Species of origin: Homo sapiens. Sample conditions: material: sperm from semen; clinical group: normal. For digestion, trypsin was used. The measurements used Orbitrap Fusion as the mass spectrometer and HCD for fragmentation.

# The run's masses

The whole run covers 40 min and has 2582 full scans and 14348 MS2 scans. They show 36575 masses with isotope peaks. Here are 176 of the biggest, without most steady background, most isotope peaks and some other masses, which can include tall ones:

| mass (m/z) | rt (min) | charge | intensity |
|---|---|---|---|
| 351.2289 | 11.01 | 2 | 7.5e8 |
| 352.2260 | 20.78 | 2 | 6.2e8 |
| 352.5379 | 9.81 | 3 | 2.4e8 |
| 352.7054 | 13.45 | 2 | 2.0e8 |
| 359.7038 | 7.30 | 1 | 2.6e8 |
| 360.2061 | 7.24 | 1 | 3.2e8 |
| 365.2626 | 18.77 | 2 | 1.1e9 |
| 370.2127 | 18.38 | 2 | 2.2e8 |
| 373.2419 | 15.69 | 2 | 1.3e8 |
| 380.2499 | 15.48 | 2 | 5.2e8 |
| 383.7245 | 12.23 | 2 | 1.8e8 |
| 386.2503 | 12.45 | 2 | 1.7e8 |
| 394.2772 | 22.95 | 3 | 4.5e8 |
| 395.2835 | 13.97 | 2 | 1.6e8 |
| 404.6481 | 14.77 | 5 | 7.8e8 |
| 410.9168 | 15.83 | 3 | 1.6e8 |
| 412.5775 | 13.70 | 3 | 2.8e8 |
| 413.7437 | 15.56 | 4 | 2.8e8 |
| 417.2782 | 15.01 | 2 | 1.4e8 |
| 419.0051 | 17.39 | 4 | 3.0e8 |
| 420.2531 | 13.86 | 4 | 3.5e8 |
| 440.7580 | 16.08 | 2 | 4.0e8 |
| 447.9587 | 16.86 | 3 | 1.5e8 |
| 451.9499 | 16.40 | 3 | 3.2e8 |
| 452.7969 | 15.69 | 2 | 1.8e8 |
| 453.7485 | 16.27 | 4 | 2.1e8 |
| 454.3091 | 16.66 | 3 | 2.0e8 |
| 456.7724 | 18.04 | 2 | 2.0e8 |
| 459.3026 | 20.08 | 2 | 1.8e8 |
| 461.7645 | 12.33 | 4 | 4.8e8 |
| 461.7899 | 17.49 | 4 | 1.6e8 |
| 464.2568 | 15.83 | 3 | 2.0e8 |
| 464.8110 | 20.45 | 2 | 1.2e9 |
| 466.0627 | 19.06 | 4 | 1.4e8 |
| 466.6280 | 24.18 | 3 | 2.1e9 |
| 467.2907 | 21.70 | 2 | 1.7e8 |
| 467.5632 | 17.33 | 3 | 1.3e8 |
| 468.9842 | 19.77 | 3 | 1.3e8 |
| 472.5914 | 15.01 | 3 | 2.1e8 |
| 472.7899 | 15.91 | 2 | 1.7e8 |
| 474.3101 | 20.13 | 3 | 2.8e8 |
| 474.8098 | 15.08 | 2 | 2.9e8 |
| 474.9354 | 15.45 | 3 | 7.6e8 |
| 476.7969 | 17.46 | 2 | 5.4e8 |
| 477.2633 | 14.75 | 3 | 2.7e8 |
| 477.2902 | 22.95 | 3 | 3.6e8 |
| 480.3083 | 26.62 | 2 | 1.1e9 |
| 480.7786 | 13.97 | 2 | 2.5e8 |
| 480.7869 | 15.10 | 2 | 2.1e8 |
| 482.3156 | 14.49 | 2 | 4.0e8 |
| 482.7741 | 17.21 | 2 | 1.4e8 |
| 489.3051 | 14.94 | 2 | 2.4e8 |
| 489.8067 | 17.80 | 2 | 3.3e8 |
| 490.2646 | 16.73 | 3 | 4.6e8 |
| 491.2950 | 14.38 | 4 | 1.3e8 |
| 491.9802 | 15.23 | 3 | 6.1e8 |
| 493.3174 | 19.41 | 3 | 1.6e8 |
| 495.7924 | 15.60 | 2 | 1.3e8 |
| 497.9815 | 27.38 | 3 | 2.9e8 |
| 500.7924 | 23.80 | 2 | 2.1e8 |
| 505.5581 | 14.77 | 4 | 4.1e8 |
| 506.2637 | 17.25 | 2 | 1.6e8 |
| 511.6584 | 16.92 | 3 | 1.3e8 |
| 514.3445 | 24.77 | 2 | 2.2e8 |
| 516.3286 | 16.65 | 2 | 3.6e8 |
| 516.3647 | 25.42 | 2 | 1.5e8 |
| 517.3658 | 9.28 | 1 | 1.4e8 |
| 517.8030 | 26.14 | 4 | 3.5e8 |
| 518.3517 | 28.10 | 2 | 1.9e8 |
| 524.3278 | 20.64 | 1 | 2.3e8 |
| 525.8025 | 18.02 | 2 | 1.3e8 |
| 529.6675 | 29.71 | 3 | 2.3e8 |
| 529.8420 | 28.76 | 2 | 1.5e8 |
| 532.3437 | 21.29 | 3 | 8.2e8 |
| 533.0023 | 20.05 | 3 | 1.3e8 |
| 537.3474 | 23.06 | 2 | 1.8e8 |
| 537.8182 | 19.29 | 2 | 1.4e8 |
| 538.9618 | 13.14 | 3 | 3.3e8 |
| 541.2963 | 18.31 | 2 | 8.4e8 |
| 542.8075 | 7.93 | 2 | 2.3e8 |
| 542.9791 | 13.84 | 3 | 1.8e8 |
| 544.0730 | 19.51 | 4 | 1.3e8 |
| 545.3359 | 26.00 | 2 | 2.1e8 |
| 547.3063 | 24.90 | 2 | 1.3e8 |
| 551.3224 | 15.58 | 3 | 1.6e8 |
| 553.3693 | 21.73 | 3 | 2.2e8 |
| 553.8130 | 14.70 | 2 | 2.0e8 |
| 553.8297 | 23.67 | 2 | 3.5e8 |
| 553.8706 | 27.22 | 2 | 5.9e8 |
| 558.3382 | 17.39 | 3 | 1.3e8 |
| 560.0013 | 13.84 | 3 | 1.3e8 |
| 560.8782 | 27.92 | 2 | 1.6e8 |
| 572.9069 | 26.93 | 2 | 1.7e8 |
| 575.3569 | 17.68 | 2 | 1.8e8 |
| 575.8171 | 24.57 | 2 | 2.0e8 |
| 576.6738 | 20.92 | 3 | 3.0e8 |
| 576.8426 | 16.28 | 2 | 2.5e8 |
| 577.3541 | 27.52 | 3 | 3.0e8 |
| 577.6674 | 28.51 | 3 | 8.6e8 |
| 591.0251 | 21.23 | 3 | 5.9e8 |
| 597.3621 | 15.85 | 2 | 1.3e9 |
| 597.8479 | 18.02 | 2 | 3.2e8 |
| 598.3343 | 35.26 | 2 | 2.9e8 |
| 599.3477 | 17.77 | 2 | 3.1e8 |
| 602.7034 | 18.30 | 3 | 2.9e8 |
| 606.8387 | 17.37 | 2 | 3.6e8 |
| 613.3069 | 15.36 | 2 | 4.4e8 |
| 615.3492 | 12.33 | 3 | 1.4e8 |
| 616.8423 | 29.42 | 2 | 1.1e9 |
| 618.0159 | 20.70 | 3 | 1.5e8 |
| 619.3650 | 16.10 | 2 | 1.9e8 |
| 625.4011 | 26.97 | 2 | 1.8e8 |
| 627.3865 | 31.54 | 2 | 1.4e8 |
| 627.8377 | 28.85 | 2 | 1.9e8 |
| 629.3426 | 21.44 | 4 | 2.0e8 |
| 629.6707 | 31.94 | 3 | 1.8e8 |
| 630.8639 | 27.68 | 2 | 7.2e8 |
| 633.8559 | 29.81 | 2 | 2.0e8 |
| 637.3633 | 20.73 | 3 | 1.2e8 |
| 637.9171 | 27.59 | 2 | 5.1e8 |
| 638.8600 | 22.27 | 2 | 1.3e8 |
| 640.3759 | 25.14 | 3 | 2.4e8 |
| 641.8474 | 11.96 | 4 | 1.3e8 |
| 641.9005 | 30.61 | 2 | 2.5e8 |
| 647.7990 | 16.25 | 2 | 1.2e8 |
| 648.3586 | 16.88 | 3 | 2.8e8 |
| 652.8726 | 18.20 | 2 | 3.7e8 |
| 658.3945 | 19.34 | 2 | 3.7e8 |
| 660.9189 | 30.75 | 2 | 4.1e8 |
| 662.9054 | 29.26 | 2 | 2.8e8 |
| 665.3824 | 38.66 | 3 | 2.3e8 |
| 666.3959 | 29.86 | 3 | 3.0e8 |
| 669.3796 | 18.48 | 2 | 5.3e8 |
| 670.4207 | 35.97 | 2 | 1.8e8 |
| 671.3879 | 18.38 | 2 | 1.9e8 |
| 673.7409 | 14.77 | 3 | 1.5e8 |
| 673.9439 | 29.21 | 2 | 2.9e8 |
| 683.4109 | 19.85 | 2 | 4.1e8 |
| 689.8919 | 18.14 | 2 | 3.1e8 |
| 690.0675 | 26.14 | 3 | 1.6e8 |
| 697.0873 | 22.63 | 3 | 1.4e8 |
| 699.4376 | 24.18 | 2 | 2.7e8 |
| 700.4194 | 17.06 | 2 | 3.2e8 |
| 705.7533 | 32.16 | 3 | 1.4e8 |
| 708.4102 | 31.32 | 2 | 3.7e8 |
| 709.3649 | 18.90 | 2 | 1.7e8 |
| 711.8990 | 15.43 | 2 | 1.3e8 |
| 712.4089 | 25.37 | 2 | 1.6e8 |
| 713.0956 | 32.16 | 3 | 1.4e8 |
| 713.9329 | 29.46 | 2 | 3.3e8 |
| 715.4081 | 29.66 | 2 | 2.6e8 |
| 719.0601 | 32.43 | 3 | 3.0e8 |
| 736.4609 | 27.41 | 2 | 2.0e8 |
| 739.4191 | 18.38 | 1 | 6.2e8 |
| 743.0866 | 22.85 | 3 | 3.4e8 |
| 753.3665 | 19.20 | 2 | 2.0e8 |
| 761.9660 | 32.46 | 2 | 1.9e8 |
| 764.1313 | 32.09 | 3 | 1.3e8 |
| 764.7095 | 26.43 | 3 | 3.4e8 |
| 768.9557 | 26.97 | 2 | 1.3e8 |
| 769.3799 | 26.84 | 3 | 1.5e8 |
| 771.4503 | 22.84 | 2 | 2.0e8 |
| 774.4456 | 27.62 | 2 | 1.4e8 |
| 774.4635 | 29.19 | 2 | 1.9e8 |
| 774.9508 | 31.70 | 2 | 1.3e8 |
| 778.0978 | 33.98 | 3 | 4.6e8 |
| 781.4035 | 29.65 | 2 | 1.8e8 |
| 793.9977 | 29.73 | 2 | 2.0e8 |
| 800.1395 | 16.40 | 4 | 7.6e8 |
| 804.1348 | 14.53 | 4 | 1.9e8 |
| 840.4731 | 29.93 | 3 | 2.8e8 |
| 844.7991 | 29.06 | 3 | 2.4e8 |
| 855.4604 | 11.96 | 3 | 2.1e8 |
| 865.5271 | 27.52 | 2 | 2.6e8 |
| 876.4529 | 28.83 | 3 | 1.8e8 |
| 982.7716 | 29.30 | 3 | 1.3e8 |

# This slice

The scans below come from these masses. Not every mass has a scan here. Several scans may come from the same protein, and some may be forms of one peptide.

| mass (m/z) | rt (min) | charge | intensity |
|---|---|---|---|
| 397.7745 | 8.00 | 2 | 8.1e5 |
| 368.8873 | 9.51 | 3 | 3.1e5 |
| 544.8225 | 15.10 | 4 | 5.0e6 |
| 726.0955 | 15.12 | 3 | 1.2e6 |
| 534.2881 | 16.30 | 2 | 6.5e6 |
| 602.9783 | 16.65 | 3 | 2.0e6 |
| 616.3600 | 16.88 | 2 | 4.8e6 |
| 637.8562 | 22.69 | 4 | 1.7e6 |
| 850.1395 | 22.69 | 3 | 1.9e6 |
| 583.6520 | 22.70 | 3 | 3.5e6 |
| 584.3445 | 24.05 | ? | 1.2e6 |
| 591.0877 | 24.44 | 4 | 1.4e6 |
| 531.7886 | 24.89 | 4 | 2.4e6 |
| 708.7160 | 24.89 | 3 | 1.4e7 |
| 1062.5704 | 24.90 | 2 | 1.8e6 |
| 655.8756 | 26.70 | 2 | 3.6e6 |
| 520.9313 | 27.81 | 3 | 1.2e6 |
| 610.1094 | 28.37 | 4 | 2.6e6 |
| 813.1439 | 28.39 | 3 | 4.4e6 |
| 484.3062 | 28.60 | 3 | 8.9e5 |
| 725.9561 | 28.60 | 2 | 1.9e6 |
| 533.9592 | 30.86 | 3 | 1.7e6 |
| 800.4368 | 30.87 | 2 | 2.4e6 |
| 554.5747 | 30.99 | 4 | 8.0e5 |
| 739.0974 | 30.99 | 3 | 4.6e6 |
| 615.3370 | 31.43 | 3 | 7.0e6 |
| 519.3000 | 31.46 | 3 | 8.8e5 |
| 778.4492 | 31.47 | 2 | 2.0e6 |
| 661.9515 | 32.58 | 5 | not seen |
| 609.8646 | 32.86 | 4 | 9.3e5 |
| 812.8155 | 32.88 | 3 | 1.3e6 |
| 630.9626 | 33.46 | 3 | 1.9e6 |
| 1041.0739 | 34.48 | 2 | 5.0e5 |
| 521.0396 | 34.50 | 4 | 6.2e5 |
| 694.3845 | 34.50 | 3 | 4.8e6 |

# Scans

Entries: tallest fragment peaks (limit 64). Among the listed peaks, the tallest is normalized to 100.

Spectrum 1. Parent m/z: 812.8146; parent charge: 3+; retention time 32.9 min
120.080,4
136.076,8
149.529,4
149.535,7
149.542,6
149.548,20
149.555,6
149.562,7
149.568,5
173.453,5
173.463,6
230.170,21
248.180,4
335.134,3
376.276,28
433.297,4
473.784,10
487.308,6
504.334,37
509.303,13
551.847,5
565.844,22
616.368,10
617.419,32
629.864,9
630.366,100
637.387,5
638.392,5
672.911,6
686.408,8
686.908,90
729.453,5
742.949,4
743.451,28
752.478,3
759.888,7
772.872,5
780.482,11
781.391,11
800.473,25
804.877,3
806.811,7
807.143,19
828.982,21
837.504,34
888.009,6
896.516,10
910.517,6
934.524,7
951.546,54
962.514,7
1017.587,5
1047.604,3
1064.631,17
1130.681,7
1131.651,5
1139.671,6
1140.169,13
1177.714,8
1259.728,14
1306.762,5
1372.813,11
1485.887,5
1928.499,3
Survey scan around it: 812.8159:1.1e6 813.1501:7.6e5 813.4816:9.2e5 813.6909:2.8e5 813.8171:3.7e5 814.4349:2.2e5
Ion assignments:
- y(1) +K[TMT6plex], 376.276
- y(2) +Q, 504.334
- y(3) +I, 617.419
- y(4) +Y, 780.482
- y(5) +G, 837.504
- y(6) +N, 951.546
- y(7) +I, 1064.631
- y(8) +L, 1177.714
- y(9) +E, 1306.762
- b(4)^2, 473.784
- b(5)^2 +A, 509.303
- b(6) +L, 1130.681
- b(6)^2, 565.844
- b(7) +E, 1259.728
- b(7)^2, 630.366
- b(8) +L, 1372.813
- b(8)^2, 686.908
- b(9) +I, 1485.887
- b(9)^2, 743.451
- b(10)^2 +N, 800.473
- b(11)^2 +G, 828.982
- b(12)^2 +Y, 910.517
- y(2)-17, 487.308
- y(6)-17, 934.524
- y(7)-17, 1047.604
- precursor-18^3, 806.811
- precursor-17^3, 807.143
- NGY internal, 335.134
- Imm-Y, 136.076
- tag ion, 230.170
Sequence: [TMT6plex]-TK[TMT6plex]EEALELINGYIQK[TMT6plex] [secure]

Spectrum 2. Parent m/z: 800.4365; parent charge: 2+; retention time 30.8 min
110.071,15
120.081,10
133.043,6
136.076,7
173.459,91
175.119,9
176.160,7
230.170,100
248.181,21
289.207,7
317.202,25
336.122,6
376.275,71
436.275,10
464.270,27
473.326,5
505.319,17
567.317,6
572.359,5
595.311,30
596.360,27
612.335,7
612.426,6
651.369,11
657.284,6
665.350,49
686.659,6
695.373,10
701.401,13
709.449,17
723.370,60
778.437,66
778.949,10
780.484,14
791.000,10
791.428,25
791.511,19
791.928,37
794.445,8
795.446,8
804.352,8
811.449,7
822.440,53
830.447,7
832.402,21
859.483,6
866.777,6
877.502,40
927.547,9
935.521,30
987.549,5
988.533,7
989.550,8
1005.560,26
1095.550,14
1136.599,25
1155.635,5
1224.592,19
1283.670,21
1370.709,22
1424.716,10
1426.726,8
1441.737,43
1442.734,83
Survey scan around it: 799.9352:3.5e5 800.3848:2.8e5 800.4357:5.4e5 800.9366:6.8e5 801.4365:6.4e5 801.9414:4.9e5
Ion assignments:
- y(1) +K[TMT6plex], 376.275
- y(2) +E, 505.319
- y(3) +C[Carbamidomethyl], 665.350
- y(4) +L, 778.437
- y(5) +V, 877.502
- y(6) +Q, 1005.560
- y(7) +M, 1136.599
- y(8) +F, 1283.670
- b(1) +[TMT6plex]-S, 317.202
- b(2) +F, 464.270
- b(3) +M, 595.311
- b(4) +Q, 723.370
- b(5) +V, 822.440
- b(6) +L, 935.521
- b(7) +C[Carbamidomethyl], 1095.550
- b(8) +E, 1224.592
- y(5)-18, 859.483
- y(6)-18, 987.549
- y(6)-17, 988.533
- a(1), 289.207
- a(2), 436.275
- a(3), 567.317
- a(4), 695.373
- a(5), 794.445
- precursor-18^2, 791.428
- precursor-17^2, 791.928
- Imm-F, 120.081
- Imm-C(cam), 133.043
- tag ion, 230.170
Sequence: [TMT6plex]-SFMQVLC[Carbamidomethyl]EK[TMT6plex] [secure]

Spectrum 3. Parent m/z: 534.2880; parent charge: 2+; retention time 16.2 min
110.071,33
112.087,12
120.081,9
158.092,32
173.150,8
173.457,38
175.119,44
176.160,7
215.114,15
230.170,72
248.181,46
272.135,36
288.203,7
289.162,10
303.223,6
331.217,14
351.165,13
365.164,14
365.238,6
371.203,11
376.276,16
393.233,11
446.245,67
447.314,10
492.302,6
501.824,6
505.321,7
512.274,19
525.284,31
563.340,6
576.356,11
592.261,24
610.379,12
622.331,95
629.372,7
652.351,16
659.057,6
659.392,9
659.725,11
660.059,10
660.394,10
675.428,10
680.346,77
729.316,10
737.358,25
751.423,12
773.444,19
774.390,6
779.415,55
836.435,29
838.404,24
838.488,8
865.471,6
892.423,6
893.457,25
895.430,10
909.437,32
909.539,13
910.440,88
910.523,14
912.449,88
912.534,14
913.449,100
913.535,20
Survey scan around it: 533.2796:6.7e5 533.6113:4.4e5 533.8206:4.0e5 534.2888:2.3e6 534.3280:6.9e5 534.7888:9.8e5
Ion assignments:
- y(1) +R, 175.119
- y(3) +GG, 289.162
- y(6) +SFV, 622.331
- y(7) +D, 737.358
- b(1) +[TMT6plex]-T, 331.217
- b(2) +D, 446.245
- b(4) +SF, 680.346
- b(5) +V, 779.415
- b(6) +G, 836.435
- b(7) +G, 893.457
- y(1)-17, 158.092
- y(2)-17, 215.114
- y(3)-17, 272.135
- y(4)-17, 371.203
- a(1), 303.223
- a(4), 652.351
- a(5), 751.423
- precursor-18^2, 525.284
- Imm-R-17, 112.087
- Imm-F, 120.081
- tag ion, 230.170
Sequence: [TMT6plex]-TDSFVGGR [secure]

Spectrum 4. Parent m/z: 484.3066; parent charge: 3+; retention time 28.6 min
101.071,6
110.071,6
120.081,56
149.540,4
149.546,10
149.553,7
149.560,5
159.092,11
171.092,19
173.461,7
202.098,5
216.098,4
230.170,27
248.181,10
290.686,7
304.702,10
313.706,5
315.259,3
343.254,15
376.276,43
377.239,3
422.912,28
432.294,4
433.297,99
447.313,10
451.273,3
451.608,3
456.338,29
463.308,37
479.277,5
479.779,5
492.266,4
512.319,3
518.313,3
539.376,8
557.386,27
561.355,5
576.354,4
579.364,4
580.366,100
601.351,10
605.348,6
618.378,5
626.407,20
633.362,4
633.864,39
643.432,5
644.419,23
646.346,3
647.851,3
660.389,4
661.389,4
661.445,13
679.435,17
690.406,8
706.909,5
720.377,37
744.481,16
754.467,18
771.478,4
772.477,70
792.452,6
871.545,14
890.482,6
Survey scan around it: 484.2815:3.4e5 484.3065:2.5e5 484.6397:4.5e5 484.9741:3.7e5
Ion assignments:
- y(1) +K[TMT6plex], 376.276
- y(2) +G, 433.297
- y(3) +F, 580.366
- y(3)^2, 290.686
- y(4) +V, 679.435
- b(1) +[TMT6plex]-L, 343.254
- b(2) +I, 456.338
- b(3) +T, 557.386
- b(4) +S, 644.419
- b(5) +Q, 772.477
- b(6) +V, 871.545
- b(3)-18, 539.376
- b(4)-18, 626.407
- b(5)-18, 754.467
- a(1), 315.259
- a(5), 744.481
- SQ internal, 216.098
- Imm-Q, 101.071
- Imm-F, 120.081
- tag ion, 230.170
Sequence: [TMT6plex]-LITSQVFGK[TMT6plex] [secure]
Probable second peptide in the scan: [TMT6plex]-FLDDLGNAK[TMT6plex], charge 3, m/z 484.28; its peaks: y(2) 447.313, y(3) 561.355, b(3) 605.348, y(4) 618.378, b(4) 720.377, b(6) 890.482

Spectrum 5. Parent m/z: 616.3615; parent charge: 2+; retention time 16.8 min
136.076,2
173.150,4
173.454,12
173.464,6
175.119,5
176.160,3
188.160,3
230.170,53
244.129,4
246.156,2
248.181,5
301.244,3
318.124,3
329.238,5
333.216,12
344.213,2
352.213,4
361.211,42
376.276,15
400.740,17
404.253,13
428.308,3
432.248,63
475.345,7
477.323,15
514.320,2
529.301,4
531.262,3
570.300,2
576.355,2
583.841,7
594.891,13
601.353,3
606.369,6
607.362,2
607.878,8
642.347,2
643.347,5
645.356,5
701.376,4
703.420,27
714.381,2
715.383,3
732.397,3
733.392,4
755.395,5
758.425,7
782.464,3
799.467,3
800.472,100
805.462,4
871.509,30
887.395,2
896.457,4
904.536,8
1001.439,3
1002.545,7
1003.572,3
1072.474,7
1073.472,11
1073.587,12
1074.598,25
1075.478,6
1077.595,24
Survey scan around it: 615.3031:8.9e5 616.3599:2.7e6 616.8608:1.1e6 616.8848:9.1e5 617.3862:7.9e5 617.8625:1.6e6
Ion assignments:
- y(1) +K[TMT6plex], 376.276
- y(2) +T, 477.323
- y(3) +E, 606.369
- y(4) +P, 703.420
- y(4)^2, 352.213
- y(5) +P, 800.472
- y(5)^2, 400.740
- y(6) +A, 871.509
- b(1) +[TMT6plex]-M, 361.211
- b(2) +A, 432.248
- b(3) +P, 529.301
- b(5) +PE, 755.395
- y(5)-18, 782.464
- a(1), 333.216
- a(2), 404.253
- tag ion, 230.170
Sequence: [TMT6plex]-MAPPETK[TMT6plex] [secure]

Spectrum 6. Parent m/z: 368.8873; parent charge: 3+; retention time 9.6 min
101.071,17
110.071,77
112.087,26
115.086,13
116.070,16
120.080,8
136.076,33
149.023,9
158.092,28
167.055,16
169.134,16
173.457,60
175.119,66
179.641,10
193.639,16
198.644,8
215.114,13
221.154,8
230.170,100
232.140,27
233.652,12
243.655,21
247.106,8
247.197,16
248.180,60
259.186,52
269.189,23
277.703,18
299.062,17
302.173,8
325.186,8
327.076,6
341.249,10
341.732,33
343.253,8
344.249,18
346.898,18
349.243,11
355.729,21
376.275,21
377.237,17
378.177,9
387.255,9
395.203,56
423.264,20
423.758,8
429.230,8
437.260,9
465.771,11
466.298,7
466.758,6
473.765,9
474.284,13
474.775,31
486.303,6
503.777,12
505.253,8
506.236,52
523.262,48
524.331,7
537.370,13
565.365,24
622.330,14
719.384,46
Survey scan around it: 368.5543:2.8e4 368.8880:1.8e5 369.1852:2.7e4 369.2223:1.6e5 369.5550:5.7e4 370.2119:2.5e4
Ion assignments: -
Sequence: no confident match

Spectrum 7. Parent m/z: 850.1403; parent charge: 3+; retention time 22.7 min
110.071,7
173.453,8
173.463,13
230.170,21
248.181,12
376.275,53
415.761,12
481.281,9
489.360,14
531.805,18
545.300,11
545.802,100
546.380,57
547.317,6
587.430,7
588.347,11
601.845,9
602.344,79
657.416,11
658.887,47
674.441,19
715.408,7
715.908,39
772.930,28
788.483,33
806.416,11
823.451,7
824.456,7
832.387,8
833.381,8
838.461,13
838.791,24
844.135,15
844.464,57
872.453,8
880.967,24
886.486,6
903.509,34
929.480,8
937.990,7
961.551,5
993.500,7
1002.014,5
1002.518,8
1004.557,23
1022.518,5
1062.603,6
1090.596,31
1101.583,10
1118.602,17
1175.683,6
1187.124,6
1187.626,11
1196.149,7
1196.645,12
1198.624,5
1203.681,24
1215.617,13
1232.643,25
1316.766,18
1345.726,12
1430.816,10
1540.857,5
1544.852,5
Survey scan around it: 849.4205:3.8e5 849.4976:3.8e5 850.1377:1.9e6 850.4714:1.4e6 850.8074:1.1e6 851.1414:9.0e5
Ion assignments:
- y(1) +K[TMT6plex], 376.275
- y(2) +I, 489.360
- y(3) +G, 546.380
- y(4) +Q, 674.441
- y(5) +N, 788.483
- y(6) +D, 903.509
- y(7) +T, 1004.557
- y(8) +N, 1118.602
- y(9) +N, 1232.643
- y(10) +L, 1345.726
- b(1) +[TMT6plex]-K[TMT6plex], 587.430
- b(4)^2 +GGE, 415.761
- b(5) +M, 961.551
- b(5)^2, 481.281
- b(6) +E, 1090.596
- b(6)^2, 545.802
- b(7) +I, 1203.681
- b(7)^2, 602.344
- b(8) +L, 1316.766
- b(8)^2, 658.887
- b(9) +N, 1430.816
- b(9)^2, 715.908
- b(10) +N, 1544.852
- b(10)^2, 772.930
- b(11)^2 +T, 823.451
- b(12)^2 +D, 880.967
- b(13)^2 +N, 937.990
- b(14)^2 +Q, 1002.014
- y(4)-17, 657.416
- y(6)-17, 886.486
- y(8)-17, 1101.583
- y(9)-17, 1215.617
- b(12)-17^2, 872.453
- b(13)-17^2, 929.480
- b(14)-17^2, 993.500
- a(6), 1062.603
- a(7), 1175.683
- precursor-18^3, 844.135
- precursor-17^3, 844.464
- tag ion, 230.170
- b(14)^2 iso1, 1002.518
Sequence: [TMT6plex]-K[TMT6plex]GGEMEILNNTDNQGIK[TMT6plex] [secure]

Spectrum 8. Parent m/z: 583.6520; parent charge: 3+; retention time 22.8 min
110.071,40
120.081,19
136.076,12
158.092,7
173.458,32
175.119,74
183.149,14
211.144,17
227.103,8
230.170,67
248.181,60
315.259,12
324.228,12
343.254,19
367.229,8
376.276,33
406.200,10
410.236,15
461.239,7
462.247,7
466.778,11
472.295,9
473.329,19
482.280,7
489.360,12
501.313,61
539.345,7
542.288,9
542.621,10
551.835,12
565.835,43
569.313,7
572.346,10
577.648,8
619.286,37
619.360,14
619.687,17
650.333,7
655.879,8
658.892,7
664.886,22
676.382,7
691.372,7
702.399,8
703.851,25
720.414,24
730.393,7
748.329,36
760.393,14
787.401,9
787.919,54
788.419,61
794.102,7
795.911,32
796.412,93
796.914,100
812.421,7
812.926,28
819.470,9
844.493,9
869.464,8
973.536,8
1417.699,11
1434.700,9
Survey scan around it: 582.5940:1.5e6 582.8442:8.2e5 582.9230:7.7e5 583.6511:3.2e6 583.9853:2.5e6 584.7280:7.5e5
Ion assignments:
- y(1) +R, 175.119
- y(5), 619.286
- y(6) +E, 748.329
- y(9)^2 +WK[TMT6plex]D, 703.851
- b(1) +[TMT6plex]-L, 343.254
- b(4)^2 +WK[TMT6plex]D, 501.313
- b(5)^2 +E, 565.835
- b(7)^2 +PT, 664.886
- b(9)^2 +MD, 787.919
- y(1)-17, 158.092
- b(7)-18^2, 655.879
- a(1), 315.259
- precursor-18^3, 577.648
- WK[TMT6plex]DE internal, 788.419
- tag ion, 230.170
Sequence: [TMT6plex]-LWK[TMT6plex]DEPTMDR [secure]

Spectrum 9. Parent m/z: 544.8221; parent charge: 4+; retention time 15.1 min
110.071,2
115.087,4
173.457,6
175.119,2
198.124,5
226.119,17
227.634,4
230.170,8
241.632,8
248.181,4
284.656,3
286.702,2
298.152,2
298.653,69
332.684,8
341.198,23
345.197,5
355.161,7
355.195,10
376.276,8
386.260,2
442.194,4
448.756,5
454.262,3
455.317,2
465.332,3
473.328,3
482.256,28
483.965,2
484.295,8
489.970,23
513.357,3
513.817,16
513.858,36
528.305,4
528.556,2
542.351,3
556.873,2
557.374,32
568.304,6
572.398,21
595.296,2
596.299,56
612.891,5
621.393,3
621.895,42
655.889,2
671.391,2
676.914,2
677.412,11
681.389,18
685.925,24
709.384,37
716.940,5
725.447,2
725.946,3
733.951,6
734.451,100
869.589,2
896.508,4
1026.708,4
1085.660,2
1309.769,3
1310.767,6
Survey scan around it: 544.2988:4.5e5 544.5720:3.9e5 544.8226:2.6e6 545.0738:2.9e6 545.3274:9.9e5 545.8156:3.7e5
Ion assignments:
- y(1) +K[TMT6plex], 376.276
- y(3) +PV, 572.398
- y(3)^2, 286.702
- y(4)^2 +K[TMT6plex], 465.332
- y(5) +P, 1026.708
- y(5)^2, 513.858
- y(6)^2 +S, 557.374
- y(7)^2 +E, 621.895
- y(8)^2 +Q, 685.925
- y(9)^2 +P, 734.451
- y(9)^3, 489.970
- b(1) +[TMT6plex]-D, 345.197
- b(2) +H, 482.256
- b(2)^2, 241.632
- b(3) +N, 596.299
- b(3)^2, 298.653
- b(4) +I, 709.384
- b(4)^2, 355.195
- y(7)-18^2, 612.891
- y(8)-18^2, 676.914
- y(8)-17^2, 677.412
- y(9)-18^2, 725.447
- a(2), 454.262
- a(3), 568.304
- a(4), 681.389
- PQ-28 internal, 198.124
- PQ internal, 226.119
- PQE internal, 355.161
- PQES internal, 442.194
- PK[TMT6plex] internal, 455.317
- SPK[TMT6plex] internal, 542.351
- ESPK[TMT6plex] internal, 671.391
- PQESPK[TMT6plex] internal, 896.508
- Imm-H, 110.071
- tag ion, 230.170
- y(9)-18^2 iso1, 725.946
Sequence: [TMT6plex]-DHNIPQESPK[TMT6plex]PVK[TMT6plex] [secure]

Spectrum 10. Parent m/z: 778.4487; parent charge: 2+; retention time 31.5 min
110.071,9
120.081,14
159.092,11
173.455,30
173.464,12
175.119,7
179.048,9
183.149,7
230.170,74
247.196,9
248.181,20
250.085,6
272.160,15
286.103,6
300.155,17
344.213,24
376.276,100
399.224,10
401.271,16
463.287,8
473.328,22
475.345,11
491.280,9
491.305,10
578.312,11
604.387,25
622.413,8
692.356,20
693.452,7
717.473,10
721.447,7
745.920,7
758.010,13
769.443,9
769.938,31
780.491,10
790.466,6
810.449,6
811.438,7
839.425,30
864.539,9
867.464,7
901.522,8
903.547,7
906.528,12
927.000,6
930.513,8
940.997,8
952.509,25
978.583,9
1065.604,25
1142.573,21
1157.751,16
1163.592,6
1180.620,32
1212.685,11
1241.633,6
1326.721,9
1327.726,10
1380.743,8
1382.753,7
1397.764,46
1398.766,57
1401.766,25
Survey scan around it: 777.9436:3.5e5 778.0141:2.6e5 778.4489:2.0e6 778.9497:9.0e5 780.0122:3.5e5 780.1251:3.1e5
Ion assignments:
- y(1) +K[TMT6plex], 376.276
- y(2) +D, 491.305
- y(3) +L, 604.387
- y(4) +I, 717.473
- y(5) +F, 864.539
- y(6) +N, 978.583
- y(8) +FS, 1212.685
- b(1) +[TMT6plex]-N, 344.213
- b(2) +F, 491.280
- b(3) +S, 578.312
- b(4) +N, 692.356
- b(5) +F, 839.425
- b(6) +I, 952.509
- b(8) +LD, 1180.620
- b(8)-17, 1163.592
- a(2), 463.287
- precursor-18^2, 769.443
- precursor-17^2, 769.938
- Imm-F, 120.081
- tag ion, 230.170
Sequence: [TMT6plex]-NFSNFILDK[TMT6plex] [secure]

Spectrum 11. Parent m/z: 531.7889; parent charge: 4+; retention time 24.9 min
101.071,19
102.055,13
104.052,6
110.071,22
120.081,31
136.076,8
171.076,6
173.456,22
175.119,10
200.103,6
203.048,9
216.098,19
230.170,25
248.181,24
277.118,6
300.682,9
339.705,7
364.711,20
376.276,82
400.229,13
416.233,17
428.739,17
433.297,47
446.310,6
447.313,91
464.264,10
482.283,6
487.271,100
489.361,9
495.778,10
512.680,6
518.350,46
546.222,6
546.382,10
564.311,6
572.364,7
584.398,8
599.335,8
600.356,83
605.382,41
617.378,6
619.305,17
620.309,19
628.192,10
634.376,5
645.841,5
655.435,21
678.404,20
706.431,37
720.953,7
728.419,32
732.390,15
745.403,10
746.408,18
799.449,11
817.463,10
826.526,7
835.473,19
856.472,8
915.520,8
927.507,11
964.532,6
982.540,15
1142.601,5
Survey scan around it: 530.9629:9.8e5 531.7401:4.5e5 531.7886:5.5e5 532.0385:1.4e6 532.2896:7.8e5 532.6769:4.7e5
Ion assignments:
- y(1) +K[TMT6plex], 376.276
- y(2) +A, 447.313
- y(3) +A, 518.350
- y(4) +S, 605.382
- y(5) +T, 706.431
- y(6) +E, 835.473
- y(7) +F, 982.540
- b(2) +[TMT6plex]-AD, 416.233
- b(3) +A, 487.271
- b(4) +L, 600.356
- b(5) +Q, 728.419
- b(6) +A, 799.449
- b(7) +G, 856.472
- b(8) +A, 927.507
- b(10) +SQ, 1142.601
- y(6)-18, 817.463
- y(7)-18, 964.532
- a(4), 572.364
- QA internal, 200.103
- SQ internal, 216.098
- FE internal, 277.118
- Imm-Q, 101.071
- Imm-E, 102.055
- Imm-F, 120.081
- tag ion, 230.170
Sequence: [TMT6plex]-ADALQAGASQFETSAAK[TMT6plex] [secure]
Probable second peptide in the scan: [TMT6plex]-LLQAMEPVHVAR, charge 3, m/z 531.64; its peaks: y(1) 175.119, y(4) 482.283, b(3) 584.398, b(4) 655.435, y(6) 678.404, b(6) 915.520

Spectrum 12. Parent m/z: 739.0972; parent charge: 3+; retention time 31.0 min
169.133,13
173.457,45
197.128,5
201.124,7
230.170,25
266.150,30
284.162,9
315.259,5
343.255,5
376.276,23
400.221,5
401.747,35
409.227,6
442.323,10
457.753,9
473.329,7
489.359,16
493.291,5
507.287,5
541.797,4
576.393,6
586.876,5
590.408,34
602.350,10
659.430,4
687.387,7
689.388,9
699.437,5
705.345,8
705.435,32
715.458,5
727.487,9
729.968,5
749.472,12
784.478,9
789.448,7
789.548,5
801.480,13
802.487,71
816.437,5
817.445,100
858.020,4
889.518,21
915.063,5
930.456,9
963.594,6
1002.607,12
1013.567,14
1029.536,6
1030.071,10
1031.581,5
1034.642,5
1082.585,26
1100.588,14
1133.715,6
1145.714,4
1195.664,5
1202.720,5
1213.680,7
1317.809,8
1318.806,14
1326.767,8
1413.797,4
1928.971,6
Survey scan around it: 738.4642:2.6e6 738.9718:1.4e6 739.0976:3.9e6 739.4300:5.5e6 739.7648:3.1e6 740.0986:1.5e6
Ion assignments:
- y(1) +K[TMT6plex], 376.276
- y(2) +L, 489.359
- y(3) +T, 590.408
- y(4) +N[Deamidated], 705.435
- y(5) +P, 802.487
- y(5)^2, 401.747
- y(6) +S, 889.518
- y(7) +L, 1002.607
- y(9) +SI, 1202.720
- b(2) +[TMT6plex]-VL, 442.323
- b(3) +C[Carbamidomethyl], 602.350
- b(4) +S, 689.388
- b(5) +Q, 817.445
- b(7) +PV, 1013.567
- b(8) +S, 1100.588
- b(9) +I, 1213.680
- b(10) +L, 1326.767
- b(11) +S, 1413.797
- y(5)-18, 784.478
- y(7)-17^2, 493.291
- b(8)-18, 1082.585
- b(9)-18, 1195.664
- a(5), 789.448
- PV-28 internal, 169.133
- PV internal, 197.128
- SI internal, 201.124
- PVS-18 internal, 266.150
- PVS internal, 284.162
- tag ion, 230.170
Sequence: [TMT6plex]-VLC[Carbamidomethyl]SQPVSILSPN[Deamidated]TLK[TMT6plex] [secure]

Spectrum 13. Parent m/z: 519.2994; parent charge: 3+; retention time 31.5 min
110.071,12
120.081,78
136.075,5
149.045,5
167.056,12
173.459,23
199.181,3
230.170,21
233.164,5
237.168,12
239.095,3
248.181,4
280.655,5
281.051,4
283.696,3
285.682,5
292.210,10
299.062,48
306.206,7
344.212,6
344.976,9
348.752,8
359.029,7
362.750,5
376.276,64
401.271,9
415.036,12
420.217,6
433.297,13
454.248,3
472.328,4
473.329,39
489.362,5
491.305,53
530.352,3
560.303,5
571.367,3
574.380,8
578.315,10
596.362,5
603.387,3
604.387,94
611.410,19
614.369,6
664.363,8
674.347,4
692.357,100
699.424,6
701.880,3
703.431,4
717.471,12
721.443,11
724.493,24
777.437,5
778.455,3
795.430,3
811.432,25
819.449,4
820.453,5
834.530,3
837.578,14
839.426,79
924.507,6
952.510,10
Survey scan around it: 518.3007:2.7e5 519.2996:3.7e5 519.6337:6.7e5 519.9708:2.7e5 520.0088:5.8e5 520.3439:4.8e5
Same neutral mass as scan 10, in a different charge state and at about the same time. Shared peaks include scan 10's b(3), b(4), b(5), b(6), y(1), y(2), y(3) and y(4).
Ion assignments:
- y(1) +K[TMT6plex], 376.276
- y(2) +D, 491.305
- y(3) +L, 604.387
- y(4) +I, 717.471
- b(1) +[TMT6plex]-N, 344.212
- b(3) +FS, 578.315
- b(4) +N, 692.357
- b(5) +F, 839.426
- b(6) +I, 952.510
- b(3)-18, 560.303
- b(4)-18, 674.347
- a(4), 664.363
- a(5), 811.432
- Imm-F, 120.081
- tag ion, 230.170
Sequence: [TMT6plex]-NFSNFILDK[TMT6plex] [secure]

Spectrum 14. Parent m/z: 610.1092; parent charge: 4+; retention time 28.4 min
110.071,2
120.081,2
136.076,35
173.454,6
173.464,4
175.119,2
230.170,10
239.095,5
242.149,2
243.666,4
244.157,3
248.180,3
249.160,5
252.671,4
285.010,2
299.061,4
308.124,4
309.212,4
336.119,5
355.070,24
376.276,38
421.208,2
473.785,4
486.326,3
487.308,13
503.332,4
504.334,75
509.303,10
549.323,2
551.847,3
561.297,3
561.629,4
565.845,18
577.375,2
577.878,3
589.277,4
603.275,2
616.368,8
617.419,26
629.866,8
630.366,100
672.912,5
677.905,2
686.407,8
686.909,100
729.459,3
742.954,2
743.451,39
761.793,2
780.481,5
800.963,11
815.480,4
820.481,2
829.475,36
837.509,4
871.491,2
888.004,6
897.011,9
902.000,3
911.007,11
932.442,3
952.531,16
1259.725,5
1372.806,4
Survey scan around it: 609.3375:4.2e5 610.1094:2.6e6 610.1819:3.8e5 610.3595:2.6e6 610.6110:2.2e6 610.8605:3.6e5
Relative to scan 1, this peptide measures about 0.99 Da heavier. Shared peaks include that scan's b(8), b(8)^2, b(9)^2, y(1), y(2), y(3), y(4) and y(5). Shifted by that mass, divided by the ion's charge: scan 1's b(10)^2 to 800.963, b(11)^2 to 829.475, b(12)^2 to 911.007, y(6) to 952.531.
Ion assignments:
- y(1) +K[TMT6plex], 376.276
- y(2) +Q, 504.334
- y(2)^2, 252.671
- y(3) +I, 617.419
- y(3)^2, 309.212
- y(4) +Y, 780.481
- y(5) +G, 837.509
- y(6) +N[Deamidated], 952.531
- b(4)^2, 473.785
- b(5)^2 +A, 509.303
- b(6)^2 +L, 565.845
- b(7) +E, 1259.725
- b(7)^2, 630.366
- b(8) +L, 1372.806
- b(8)^2, 686.909
- b(9)^2 +I, 743.451
- b(10)^2 +N[Deamidated], 800.963
- b(11)^2 +G, 829.475
- b(12)^2 +Y, 911.007
- y(2)-18, 486.326
- y(2)-17, 487.308
- y(2)-17^2, 244.157
- y(5)-17, 820.481
- b(8)-18^2, 677.905
- b(12)-18^2, 902.000
- IQ internal, 242.149
- N[Deamidated]GY internal, 336.119
- Imm-Y, 136.076
- tag ion, 230.170
Sequence: [TMT6plex]-TK[TMT6plex]EEALELIN[Deamidated]GYIQK[TMT6plex] [secure]

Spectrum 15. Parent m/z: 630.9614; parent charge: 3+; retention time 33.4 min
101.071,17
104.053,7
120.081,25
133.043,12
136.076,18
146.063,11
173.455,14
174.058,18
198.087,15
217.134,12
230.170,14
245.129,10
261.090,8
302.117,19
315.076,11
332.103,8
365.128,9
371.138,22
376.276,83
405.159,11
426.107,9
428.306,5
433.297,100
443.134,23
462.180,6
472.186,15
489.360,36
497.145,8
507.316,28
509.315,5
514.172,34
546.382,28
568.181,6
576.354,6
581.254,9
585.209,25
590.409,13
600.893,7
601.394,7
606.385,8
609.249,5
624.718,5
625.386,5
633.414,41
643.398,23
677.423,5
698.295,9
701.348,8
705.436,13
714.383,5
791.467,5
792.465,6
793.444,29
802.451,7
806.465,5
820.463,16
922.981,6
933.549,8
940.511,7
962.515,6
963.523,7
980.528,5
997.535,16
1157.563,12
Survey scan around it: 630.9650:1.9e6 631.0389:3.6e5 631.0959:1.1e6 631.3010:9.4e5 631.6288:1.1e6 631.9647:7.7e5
Ion assignments:
- y(1) +K[TMT6plex], 376.276
- y(2) +G, 433.297
- y(3) +L, 546.382
- y(4) +S, 633.414
- y(5) +C[Carbamidomethyl], 793.444
- y(6) +F, 940.511
- y(7) +G, 997.535
- y(8) +C[Carbamidomethyl], 1157.563
- y(10)^2 +PF, 701.348
- b(1) +[Acetyl]-M, 174.058
- b(2) +Q, 302.117
- b(3)-18, 371.138
- b(4)-18, 472.186
- a(1), 146.063
- PF-28 internal, 217.134
- PF internal, 245.129
- FC[Carbamidomethyl]G internal, 365.128
- PFC[Carbamidomethyl] internal, 405.159
- PFC[Carbamidomethyl]G internal, 462.180
- PFC[Carbamidomethyl]GF internal, 609.249
- Imm-Q, 101.071
- Imm-M, 104.053
- Imm-F, 120.081
- Imm-C(cam), 133.043
- tag ion, 230.170
Sequence: [Acetyl]-MQSTPFC[Carbamidomethyl]GFC[Carbamidomethyl]SLGK[TMT6plex] [secure]

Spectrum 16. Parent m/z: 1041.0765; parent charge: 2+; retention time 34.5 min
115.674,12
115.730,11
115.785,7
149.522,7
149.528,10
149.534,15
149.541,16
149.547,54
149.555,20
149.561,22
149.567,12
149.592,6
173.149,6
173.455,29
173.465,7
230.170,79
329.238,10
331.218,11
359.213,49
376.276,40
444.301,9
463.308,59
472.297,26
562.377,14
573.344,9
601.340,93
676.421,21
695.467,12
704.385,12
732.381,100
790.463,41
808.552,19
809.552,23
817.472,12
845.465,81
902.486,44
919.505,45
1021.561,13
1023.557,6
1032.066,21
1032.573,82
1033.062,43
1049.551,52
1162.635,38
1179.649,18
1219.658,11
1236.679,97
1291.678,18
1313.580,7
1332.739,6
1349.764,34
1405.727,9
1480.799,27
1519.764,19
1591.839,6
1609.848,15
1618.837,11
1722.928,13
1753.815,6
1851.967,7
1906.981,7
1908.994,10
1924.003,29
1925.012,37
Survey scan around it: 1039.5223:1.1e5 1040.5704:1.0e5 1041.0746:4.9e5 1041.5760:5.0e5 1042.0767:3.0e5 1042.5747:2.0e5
Ion assignments:
- y(1) +K[TMT6plex], 376.276
- y(2) +S, 463.308
- y(3) +V, 562.377
- y(4) +N, 676.421
- y(5) +N, 790.463
- y(6) +E, 919.505
- y(8) +FI, 1179.649
- y(9) +G, 1236.679
- y(10) +I, 1349.764
- y(11) +M, 1480.799
- y(12) +E, 1609.848
- y(13) +L, 1722.928
- b(1) +[TMT6plex]-E, 359.213
- b(2) +L, 472.297
- b(3) +E, 601.340
- b(4) +M, 732.381
- b(5) +I, 845.465
- b(6) +G, 902.486
- b(7) +F, 1049.551
- b(8) +I, 1162.635
- b(9) +E, 1291.678
- b(10) +N, 1405.727
- b(11) +N, 1519.764
- b(12) +V, 1618.837
- y(9)-17, 1219.658
- y(10)-17, 1332.739
- y(12)-18, 1591.839
- a(1), 331.218
- a(2), 444.301
- a(3), 573.344
- a(4), 704.385
- a(5), 817.472
- a(7), 1021.561
- precursor-18^2, 1032.066
- tag ion, 230.170
Sequence: [TMT6plex]-ELEMIGFIENNVSK[TMT6plex] [secure]

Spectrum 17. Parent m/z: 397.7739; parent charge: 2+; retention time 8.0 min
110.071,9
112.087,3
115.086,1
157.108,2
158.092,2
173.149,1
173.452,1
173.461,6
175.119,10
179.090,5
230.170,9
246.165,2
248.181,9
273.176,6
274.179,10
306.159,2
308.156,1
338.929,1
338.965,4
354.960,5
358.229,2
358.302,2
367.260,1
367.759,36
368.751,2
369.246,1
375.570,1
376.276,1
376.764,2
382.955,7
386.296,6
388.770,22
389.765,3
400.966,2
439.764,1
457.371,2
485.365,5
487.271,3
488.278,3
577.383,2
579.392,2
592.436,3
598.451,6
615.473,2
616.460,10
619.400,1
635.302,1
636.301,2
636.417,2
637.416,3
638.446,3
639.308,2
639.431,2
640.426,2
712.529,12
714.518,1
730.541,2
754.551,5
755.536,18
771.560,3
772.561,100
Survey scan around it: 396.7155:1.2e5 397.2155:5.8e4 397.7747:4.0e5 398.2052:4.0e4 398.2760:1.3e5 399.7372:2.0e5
Ion assignments: -
Sequence: unassigned

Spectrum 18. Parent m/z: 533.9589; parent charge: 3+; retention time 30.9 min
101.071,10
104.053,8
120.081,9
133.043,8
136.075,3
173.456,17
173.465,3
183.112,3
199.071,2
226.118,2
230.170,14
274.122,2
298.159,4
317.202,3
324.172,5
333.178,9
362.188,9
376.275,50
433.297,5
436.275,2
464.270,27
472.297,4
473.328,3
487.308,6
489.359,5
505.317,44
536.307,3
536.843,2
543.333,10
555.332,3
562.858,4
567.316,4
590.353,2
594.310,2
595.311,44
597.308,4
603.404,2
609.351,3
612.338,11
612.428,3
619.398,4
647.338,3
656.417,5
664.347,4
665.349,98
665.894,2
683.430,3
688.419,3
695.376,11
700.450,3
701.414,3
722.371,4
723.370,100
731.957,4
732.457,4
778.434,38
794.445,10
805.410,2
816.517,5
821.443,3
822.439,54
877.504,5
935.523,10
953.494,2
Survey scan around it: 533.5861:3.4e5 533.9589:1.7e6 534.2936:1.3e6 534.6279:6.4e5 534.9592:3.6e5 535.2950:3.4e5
Same neutral mass as scan 2, at another charge and at about the same time. Recurring here: that scan's b(4), b(5), b(6), y(1), y(2), y(3), y(4) and y(5).
Ion assignments:
- y(1) +K[TMT6plex], 376.275
- y(2) +E, 505.317
- y(3) +C[Carbamidomethyl], 665.349
- y(3)^2, 333.178
- y(4) +L, 778.434
- y(5) +V, 877.504
- b(1) +[TMT6plex]-S, 317.202
- b(2) +F, 464.270
- b(3) +M, 595.311
- b(4) +Q, 723.370
- b(5) +V, 822.439
- b(6) +L, 935.523
- y(2)-18, 487.308
- y(3)-18, 647.338
- y(3)-18^2, 324.172
- b(5)-17, 805.410
- a(2), 436.275
- a(3), 567.316
- a(4), 695.376
- a(5), 794.445
- LC[Carbamidomethyl] internal, 274.122
- Imm-Q, 101.071
- Imm-M, 104.053
- Imm-F, 120.081
- Imm-C(cam), 133.043
- tag ion, 230.170
Sequence: [TMT6plex]-SFMQVLC[Carbamidomethyl]EK[TMT6plex] [secure]

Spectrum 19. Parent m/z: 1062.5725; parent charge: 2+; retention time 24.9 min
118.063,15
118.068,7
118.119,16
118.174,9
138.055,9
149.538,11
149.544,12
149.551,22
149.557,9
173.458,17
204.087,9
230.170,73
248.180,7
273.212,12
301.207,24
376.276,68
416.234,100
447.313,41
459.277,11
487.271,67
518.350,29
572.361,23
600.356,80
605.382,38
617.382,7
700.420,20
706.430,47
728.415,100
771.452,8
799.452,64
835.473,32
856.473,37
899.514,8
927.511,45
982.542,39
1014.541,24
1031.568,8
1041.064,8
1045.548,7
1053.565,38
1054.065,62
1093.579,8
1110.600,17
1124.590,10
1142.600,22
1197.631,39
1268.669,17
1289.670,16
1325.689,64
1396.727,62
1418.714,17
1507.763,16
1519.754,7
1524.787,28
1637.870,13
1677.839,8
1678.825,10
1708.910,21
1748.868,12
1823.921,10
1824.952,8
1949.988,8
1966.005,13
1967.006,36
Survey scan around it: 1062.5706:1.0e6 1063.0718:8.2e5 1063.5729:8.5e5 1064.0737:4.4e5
Same neutral mass as scan 11, in a different charge state and at about the same time. Shared peaks include that scan's b(10), y(1), y(2), y(3), y(4), y(5), y(6) and y(7).
Ion assignments:
- y(1) +K[TMT6plex], 376.276
- y(2) +A, 447.313
- y(3) +A, 518.350
- y(4) +S, 605.382
- y(5) +T, 706.430
- y(6) +E, 835.473
- y(7) +F, 982.542
- y(8) +Q, 1110.600
- y(9) +S, 1197.631
- y(10) +A, 1268.669
- y(11) +G, 1325.689
- y(12) +A, 1396.727
- y(13) +Q, 1524.787
- y(14) +L, 1637.870
- y(15) +A, 1708.910
- y(16) +D, 1823.921
- b(1) +[TMT6plex]-A, 301.207
- b(2) +D, 416.234
- b(3) +A, 487.271
- b(4) +L, 600.356
- b(5) +Q, 728.415
- b(6) +A, 799.452
- b(7) +G, 856.473
- b(8) +A, 927.511
- b(9) +S, 1014.541
- b(10) +Q, 1142.600
- b(11) +F, 1289.670
- b(12) +E, 1418.714
- b(13) +T, 1519.754
- b(15) +SA, 1677.839
- b(16) +A, 1748.868
- y(8)-17, 1093.579
- y(13)-17, 1507.763
- b(10)-18, 1124.590
- a(1), 273.212
- a(3), 459.277
- a(4), 572.361
- a(5), 700.420
- a(6), 771.452
- a(8), 899.514
- precursor-18^2, 1053.565
- precursor-17^2, 1054.065
- tag ion, 230.170
Sequence: [TMT6plex]-ADALQAGASQFETSAAK[TMT6plex] [secure]

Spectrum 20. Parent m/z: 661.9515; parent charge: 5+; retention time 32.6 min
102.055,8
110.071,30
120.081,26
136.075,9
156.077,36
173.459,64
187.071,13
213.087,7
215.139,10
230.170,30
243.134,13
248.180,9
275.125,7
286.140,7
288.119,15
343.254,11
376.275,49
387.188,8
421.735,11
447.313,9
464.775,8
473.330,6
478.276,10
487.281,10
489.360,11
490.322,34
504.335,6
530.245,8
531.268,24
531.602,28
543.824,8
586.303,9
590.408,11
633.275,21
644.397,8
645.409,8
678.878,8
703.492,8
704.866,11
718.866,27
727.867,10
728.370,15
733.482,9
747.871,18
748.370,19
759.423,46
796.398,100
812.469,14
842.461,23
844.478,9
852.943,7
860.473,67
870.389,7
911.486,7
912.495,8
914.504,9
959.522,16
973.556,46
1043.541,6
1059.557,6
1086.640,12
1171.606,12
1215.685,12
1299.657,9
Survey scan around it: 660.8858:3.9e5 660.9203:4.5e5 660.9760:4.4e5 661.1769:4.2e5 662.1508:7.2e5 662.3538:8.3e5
Ion assignments:
- y(1) +H, 156.077
- y(5), 633.275
- y(10)^2, 747.871
- y(11)^2 +P, 796.398
- y(11)^3, 531.268
- y(12)^2 +I, 852.943
- b(1) +[TMT6plex]-I, 343.254
- b(2) +F, 490.322
- b(4) +PG, 644.397
- b(5) +D, 759.423
- b(6) +T, 860.473
- b(7) +I, 973.556
- b(8) +L, 1086.640
- b(9) +E, 1215.685
- y(2)-18, 275.125
- b(6)-18, 842.461
- GE internal, 187.071
- PD internal, 213.087
- TI internal, 215.139
- LE internal, 243.134
- GEV internal, 286.140
- ETG internal, 288.119
- GDTI internal, 387.188
- PPMK[TMT6plex]EF internal, 959.522
- Imm-E, 102.055
- Imm-H, 110.071
- Imm-F, 120.081
- tag ion, 230.170
- y(11)^3 iso1, 531.602
- y(10)^2 iso1, 748.370
Sequence: [TMT6plex]-IFPGDTILETGEVIPPMK[TMT6plex]EFPDQHH [secure]

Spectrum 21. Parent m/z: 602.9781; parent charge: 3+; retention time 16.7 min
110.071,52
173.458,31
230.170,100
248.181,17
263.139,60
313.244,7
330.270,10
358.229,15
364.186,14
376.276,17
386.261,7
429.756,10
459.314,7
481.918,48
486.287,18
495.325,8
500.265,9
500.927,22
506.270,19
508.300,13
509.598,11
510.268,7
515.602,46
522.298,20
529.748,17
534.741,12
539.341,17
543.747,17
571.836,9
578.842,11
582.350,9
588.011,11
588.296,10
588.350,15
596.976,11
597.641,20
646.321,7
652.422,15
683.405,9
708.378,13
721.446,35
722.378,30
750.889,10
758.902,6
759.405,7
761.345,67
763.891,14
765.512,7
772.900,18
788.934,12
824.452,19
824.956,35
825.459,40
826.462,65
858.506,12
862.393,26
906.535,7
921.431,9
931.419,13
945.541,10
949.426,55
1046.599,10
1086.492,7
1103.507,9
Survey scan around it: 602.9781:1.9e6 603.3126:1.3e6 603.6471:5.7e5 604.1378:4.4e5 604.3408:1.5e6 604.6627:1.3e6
Ion assignments:
- y(2) +PF, 263.139
- y(3) +T, 364.186
- y(4) +K[TMT6plex], 721.446
- y(5) +H, 858.506
- y(5)^2, 429.756
- y(6) +S, 945.541
- y(7) +T, 1046.599
- b(1) +[TMT6plex]-Q, 358.229
- b(2) +Q, 486.287
- b(3) +C[Carbamidomethyl], 646.321
- b(4) +D, 761.345
- b(5) +T, 862.393
- b(6) +S, 949.426
- b(7) +H, 1086.492
- b(7)^2, 543.747
- b(8)^2 +K[TMT6plex], 722.378
- b(9)^2 +T, 772.900
- b(6)-18, 931.419
- b(7)-18^2, 534.741
- b(9)-18^2, 763.891
- a(6), 921.431
- precursor-18^3, 596.976
- TSHK[TMT6plex] internal, 683.405
- Imm-H, 110.071
- tag ion, 230.170
Sequence: [TMT6plex]-QQC[Carbamidomethyl]DTSHK[TMT6plex]TPF [secure]

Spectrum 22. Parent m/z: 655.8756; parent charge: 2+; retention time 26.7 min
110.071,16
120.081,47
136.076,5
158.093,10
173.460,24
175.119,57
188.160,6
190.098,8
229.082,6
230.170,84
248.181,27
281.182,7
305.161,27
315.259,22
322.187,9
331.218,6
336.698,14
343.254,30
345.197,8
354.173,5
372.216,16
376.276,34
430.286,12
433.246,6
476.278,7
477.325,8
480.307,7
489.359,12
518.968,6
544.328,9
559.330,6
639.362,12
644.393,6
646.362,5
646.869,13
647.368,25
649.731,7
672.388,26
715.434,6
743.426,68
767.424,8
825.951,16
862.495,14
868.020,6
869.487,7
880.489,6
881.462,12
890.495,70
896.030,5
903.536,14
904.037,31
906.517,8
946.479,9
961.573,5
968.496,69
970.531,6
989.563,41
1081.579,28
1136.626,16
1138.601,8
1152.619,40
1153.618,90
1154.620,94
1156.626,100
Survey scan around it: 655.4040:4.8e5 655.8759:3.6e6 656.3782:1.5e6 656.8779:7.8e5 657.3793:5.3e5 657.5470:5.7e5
Ion assignments:
- y(1) +R, 175.119
- y(2) +F, 322.187
- y(5) +AFV, 639.362
- y(6) +Q, 767.424
- y(7) +N, 881.462
- y(8) +S, 968.496
- b(1) +[TMT6plex]-L, 343.254
- b(2) +S, 430.286
- b(3) +N, 544.328
- b(4) +Q, 672.388
- b(5) +A, 743.426
- b(6) +F, 890.495
- b(7) +V, 989.563
- b(8) +F, 1136.626
- y(1)-17, 158.093
- y(2)-17, 305.161
- a(1), 315.259
- a(4), 644.393
- a(5), 715.434
- a(6), 862.495
- a(7), 961.573
- precursor-18^2, 646.869
- precursor-17^2, 647.368
- Imm-F, 120.081
- tag ion, 230.170
Sequence: [TMT6plex]-LSNQAFVFR [secure]

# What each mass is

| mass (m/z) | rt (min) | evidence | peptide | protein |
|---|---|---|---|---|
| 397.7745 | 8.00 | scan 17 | not assigned | - |
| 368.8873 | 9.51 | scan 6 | not assigned | - |
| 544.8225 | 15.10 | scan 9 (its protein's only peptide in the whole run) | [TMT6plex]-DHNIPQESPK[TMT6plex]PVK[TMT6plex] | MYH10 (or a close relative) (rests on one peptide) |
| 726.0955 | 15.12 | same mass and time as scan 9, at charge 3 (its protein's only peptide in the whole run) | [TMT6plex]-DHNIPQESPK[TMT6plex]PVK[TMT6plex] | MYH10 (or a close relative) (rests on one peptide) |
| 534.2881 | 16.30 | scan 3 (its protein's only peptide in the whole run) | [TMT6plex]-TDSFVGGR | ALDH5A1 (rests on one peptide) |
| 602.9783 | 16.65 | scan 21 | [TMT6plex]-QQC[Carbamidomethyl]DTSHK[TMT6plex]TPF | ACRBP |
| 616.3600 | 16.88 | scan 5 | [TMT6plex]-MAPPETK[TMT6plex] | EFHB |
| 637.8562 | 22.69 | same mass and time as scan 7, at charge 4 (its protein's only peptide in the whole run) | [TMT6plex]-K[TMT6plex]GGEMEILNNTDNQGIK[TMT6plex] | IQGAP2 (rests on one peptide) |
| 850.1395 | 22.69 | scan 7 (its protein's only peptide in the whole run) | [TMT6plex]-K[TMT6plex]GGEMEILNNTDNQGIK[TMT6plex] | IQGAP2 (rests on one peptide) |
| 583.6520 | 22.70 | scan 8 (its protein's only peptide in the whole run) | [TMT6plex]-LWK[TMT6plex]DEPTMDR | RAB3IP (rests on one peptide) |
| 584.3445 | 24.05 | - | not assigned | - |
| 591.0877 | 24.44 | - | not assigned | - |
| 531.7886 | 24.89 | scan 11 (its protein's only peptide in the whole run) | [TMT6plex]-ADALQAGASQFETSAAK[TMT6plex] | VAMP3 (or a close relative) (rests on one peptide) |
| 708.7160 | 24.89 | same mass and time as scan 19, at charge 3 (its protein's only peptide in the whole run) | [TMT6plex]-ADALQAGASQFETSAAK[TMT6plex] | VAMP3 (or a close relative) (rests on one peptide) |
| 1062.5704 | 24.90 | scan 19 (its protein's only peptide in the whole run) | [TMT6plex]-ADALQAGASQFETSAAK[TMT6plex] | VAMP3 (or a close relative) (rests on one peptide) |
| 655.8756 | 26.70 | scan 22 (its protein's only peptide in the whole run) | [TMT6plex]-LSNQAFVFR | CBY3 (rests on one peptide) |
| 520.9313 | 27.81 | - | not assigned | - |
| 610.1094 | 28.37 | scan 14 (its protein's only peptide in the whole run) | [TMT6plex]-TK[TMT6plex]EEALELIN[Deamidated]GYIQK[TMT6plex] | PIN1 (rests on one peptide) |
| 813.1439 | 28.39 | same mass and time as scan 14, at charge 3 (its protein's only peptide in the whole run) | [TMT6plex]-TK[TMT6plex]EEALELIN[Deamidated]GYIQK[TMT6plex] | PIN1 (rests on one peptide) |
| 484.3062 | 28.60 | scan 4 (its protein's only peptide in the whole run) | [TMT6plex]-LITSQVFGK[TMT6plex] | MYCBP2 (rests on one peptide) |
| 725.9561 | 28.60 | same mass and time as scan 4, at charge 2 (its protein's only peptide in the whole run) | [TMT6plex]-LITSQVFGK[TMT6plex] | MYCBP2 (rests on one peptide) |
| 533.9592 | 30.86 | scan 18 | [TMT6plex]-SFMQVLC[Carbamidomethyl]EK[TMT6plex] | TBCEL |
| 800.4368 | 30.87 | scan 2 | [TMT6plex]-SFMQVLC[Carbamidomethyl]EK[TMT6plex] | TBCEL |
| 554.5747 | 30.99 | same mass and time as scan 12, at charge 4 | [TMT6plex]-VLC[Carbamidomethyl]SQPVSILSPN[Deamidated]TLK[TMT6plex] | ACRBP |
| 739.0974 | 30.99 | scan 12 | [TMT6plex]-VLC[Carbamidomethyl]SQPVSILSPN[Deamidated]TLK[TMT6plex] | ACRBP |
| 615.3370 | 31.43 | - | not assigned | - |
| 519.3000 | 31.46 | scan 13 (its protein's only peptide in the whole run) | [TMT6plex]-NFSNFILDK[TMT6plex] | CYP1B1 (rests on one peptide) |
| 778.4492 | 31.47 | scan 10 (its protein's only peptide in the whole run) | [TMT6plex]-NFSNFILDK[TMT6plex] | CYP1B1 (rests on one peptide) |
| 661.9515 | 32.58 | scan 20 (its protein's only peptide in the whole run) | [TMT6plex]-IFPGDTILETGEVIPPMK[TMT6plex]EFPDQHH | NDUFB6 (rests on one peptide) |
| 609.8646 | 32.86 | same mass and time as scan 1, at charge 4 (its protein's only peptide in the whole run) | [TMT6plex]-TK[TMT6plex]EEALELINGYIQK[TMT6plex] | PIN1 (rests on one peptide) |
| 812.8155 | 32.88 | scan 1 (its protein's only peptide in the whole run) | [TMT6plex]-TK[TMT6plex]EEALELINGYIQK[TMT6plex] | PIN1 (rests on one peptide) |
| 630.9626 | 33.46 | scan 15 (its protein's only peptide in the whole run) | [Acetyl]-MQSTPFC[Carbamidomethyl]GFC[Carbamidomethyl]SLGK[TMT6plex] | PRKRA (rests on one peptide) |
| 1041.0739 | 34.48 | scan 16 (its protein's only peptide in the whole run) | [TMT6plex]-ELEMIGFIENNVSK[TMT6plex] | TRIP13 (rests on one peptide) |
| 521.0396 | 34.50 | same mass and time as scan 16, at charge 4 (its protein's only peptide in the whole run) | [TMT6plex]-ELEMIGFIENNVSK[TMT6plex] | TRIP13 (rests on one peptide) |
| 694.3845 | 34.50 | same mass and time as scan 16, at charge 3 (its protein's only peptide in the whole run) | [TMT6plex]-ELEMIGFIENNVSK[TMT6plex] | TRIP13 (rests on one peptide) |

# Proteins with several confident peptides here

- Scans 12 and 21: 2 peptides of Acrosin-binding protein (ACRBP, Q8NEB7). These scans cover residues 121-136 and 394-404 of its 543 residues.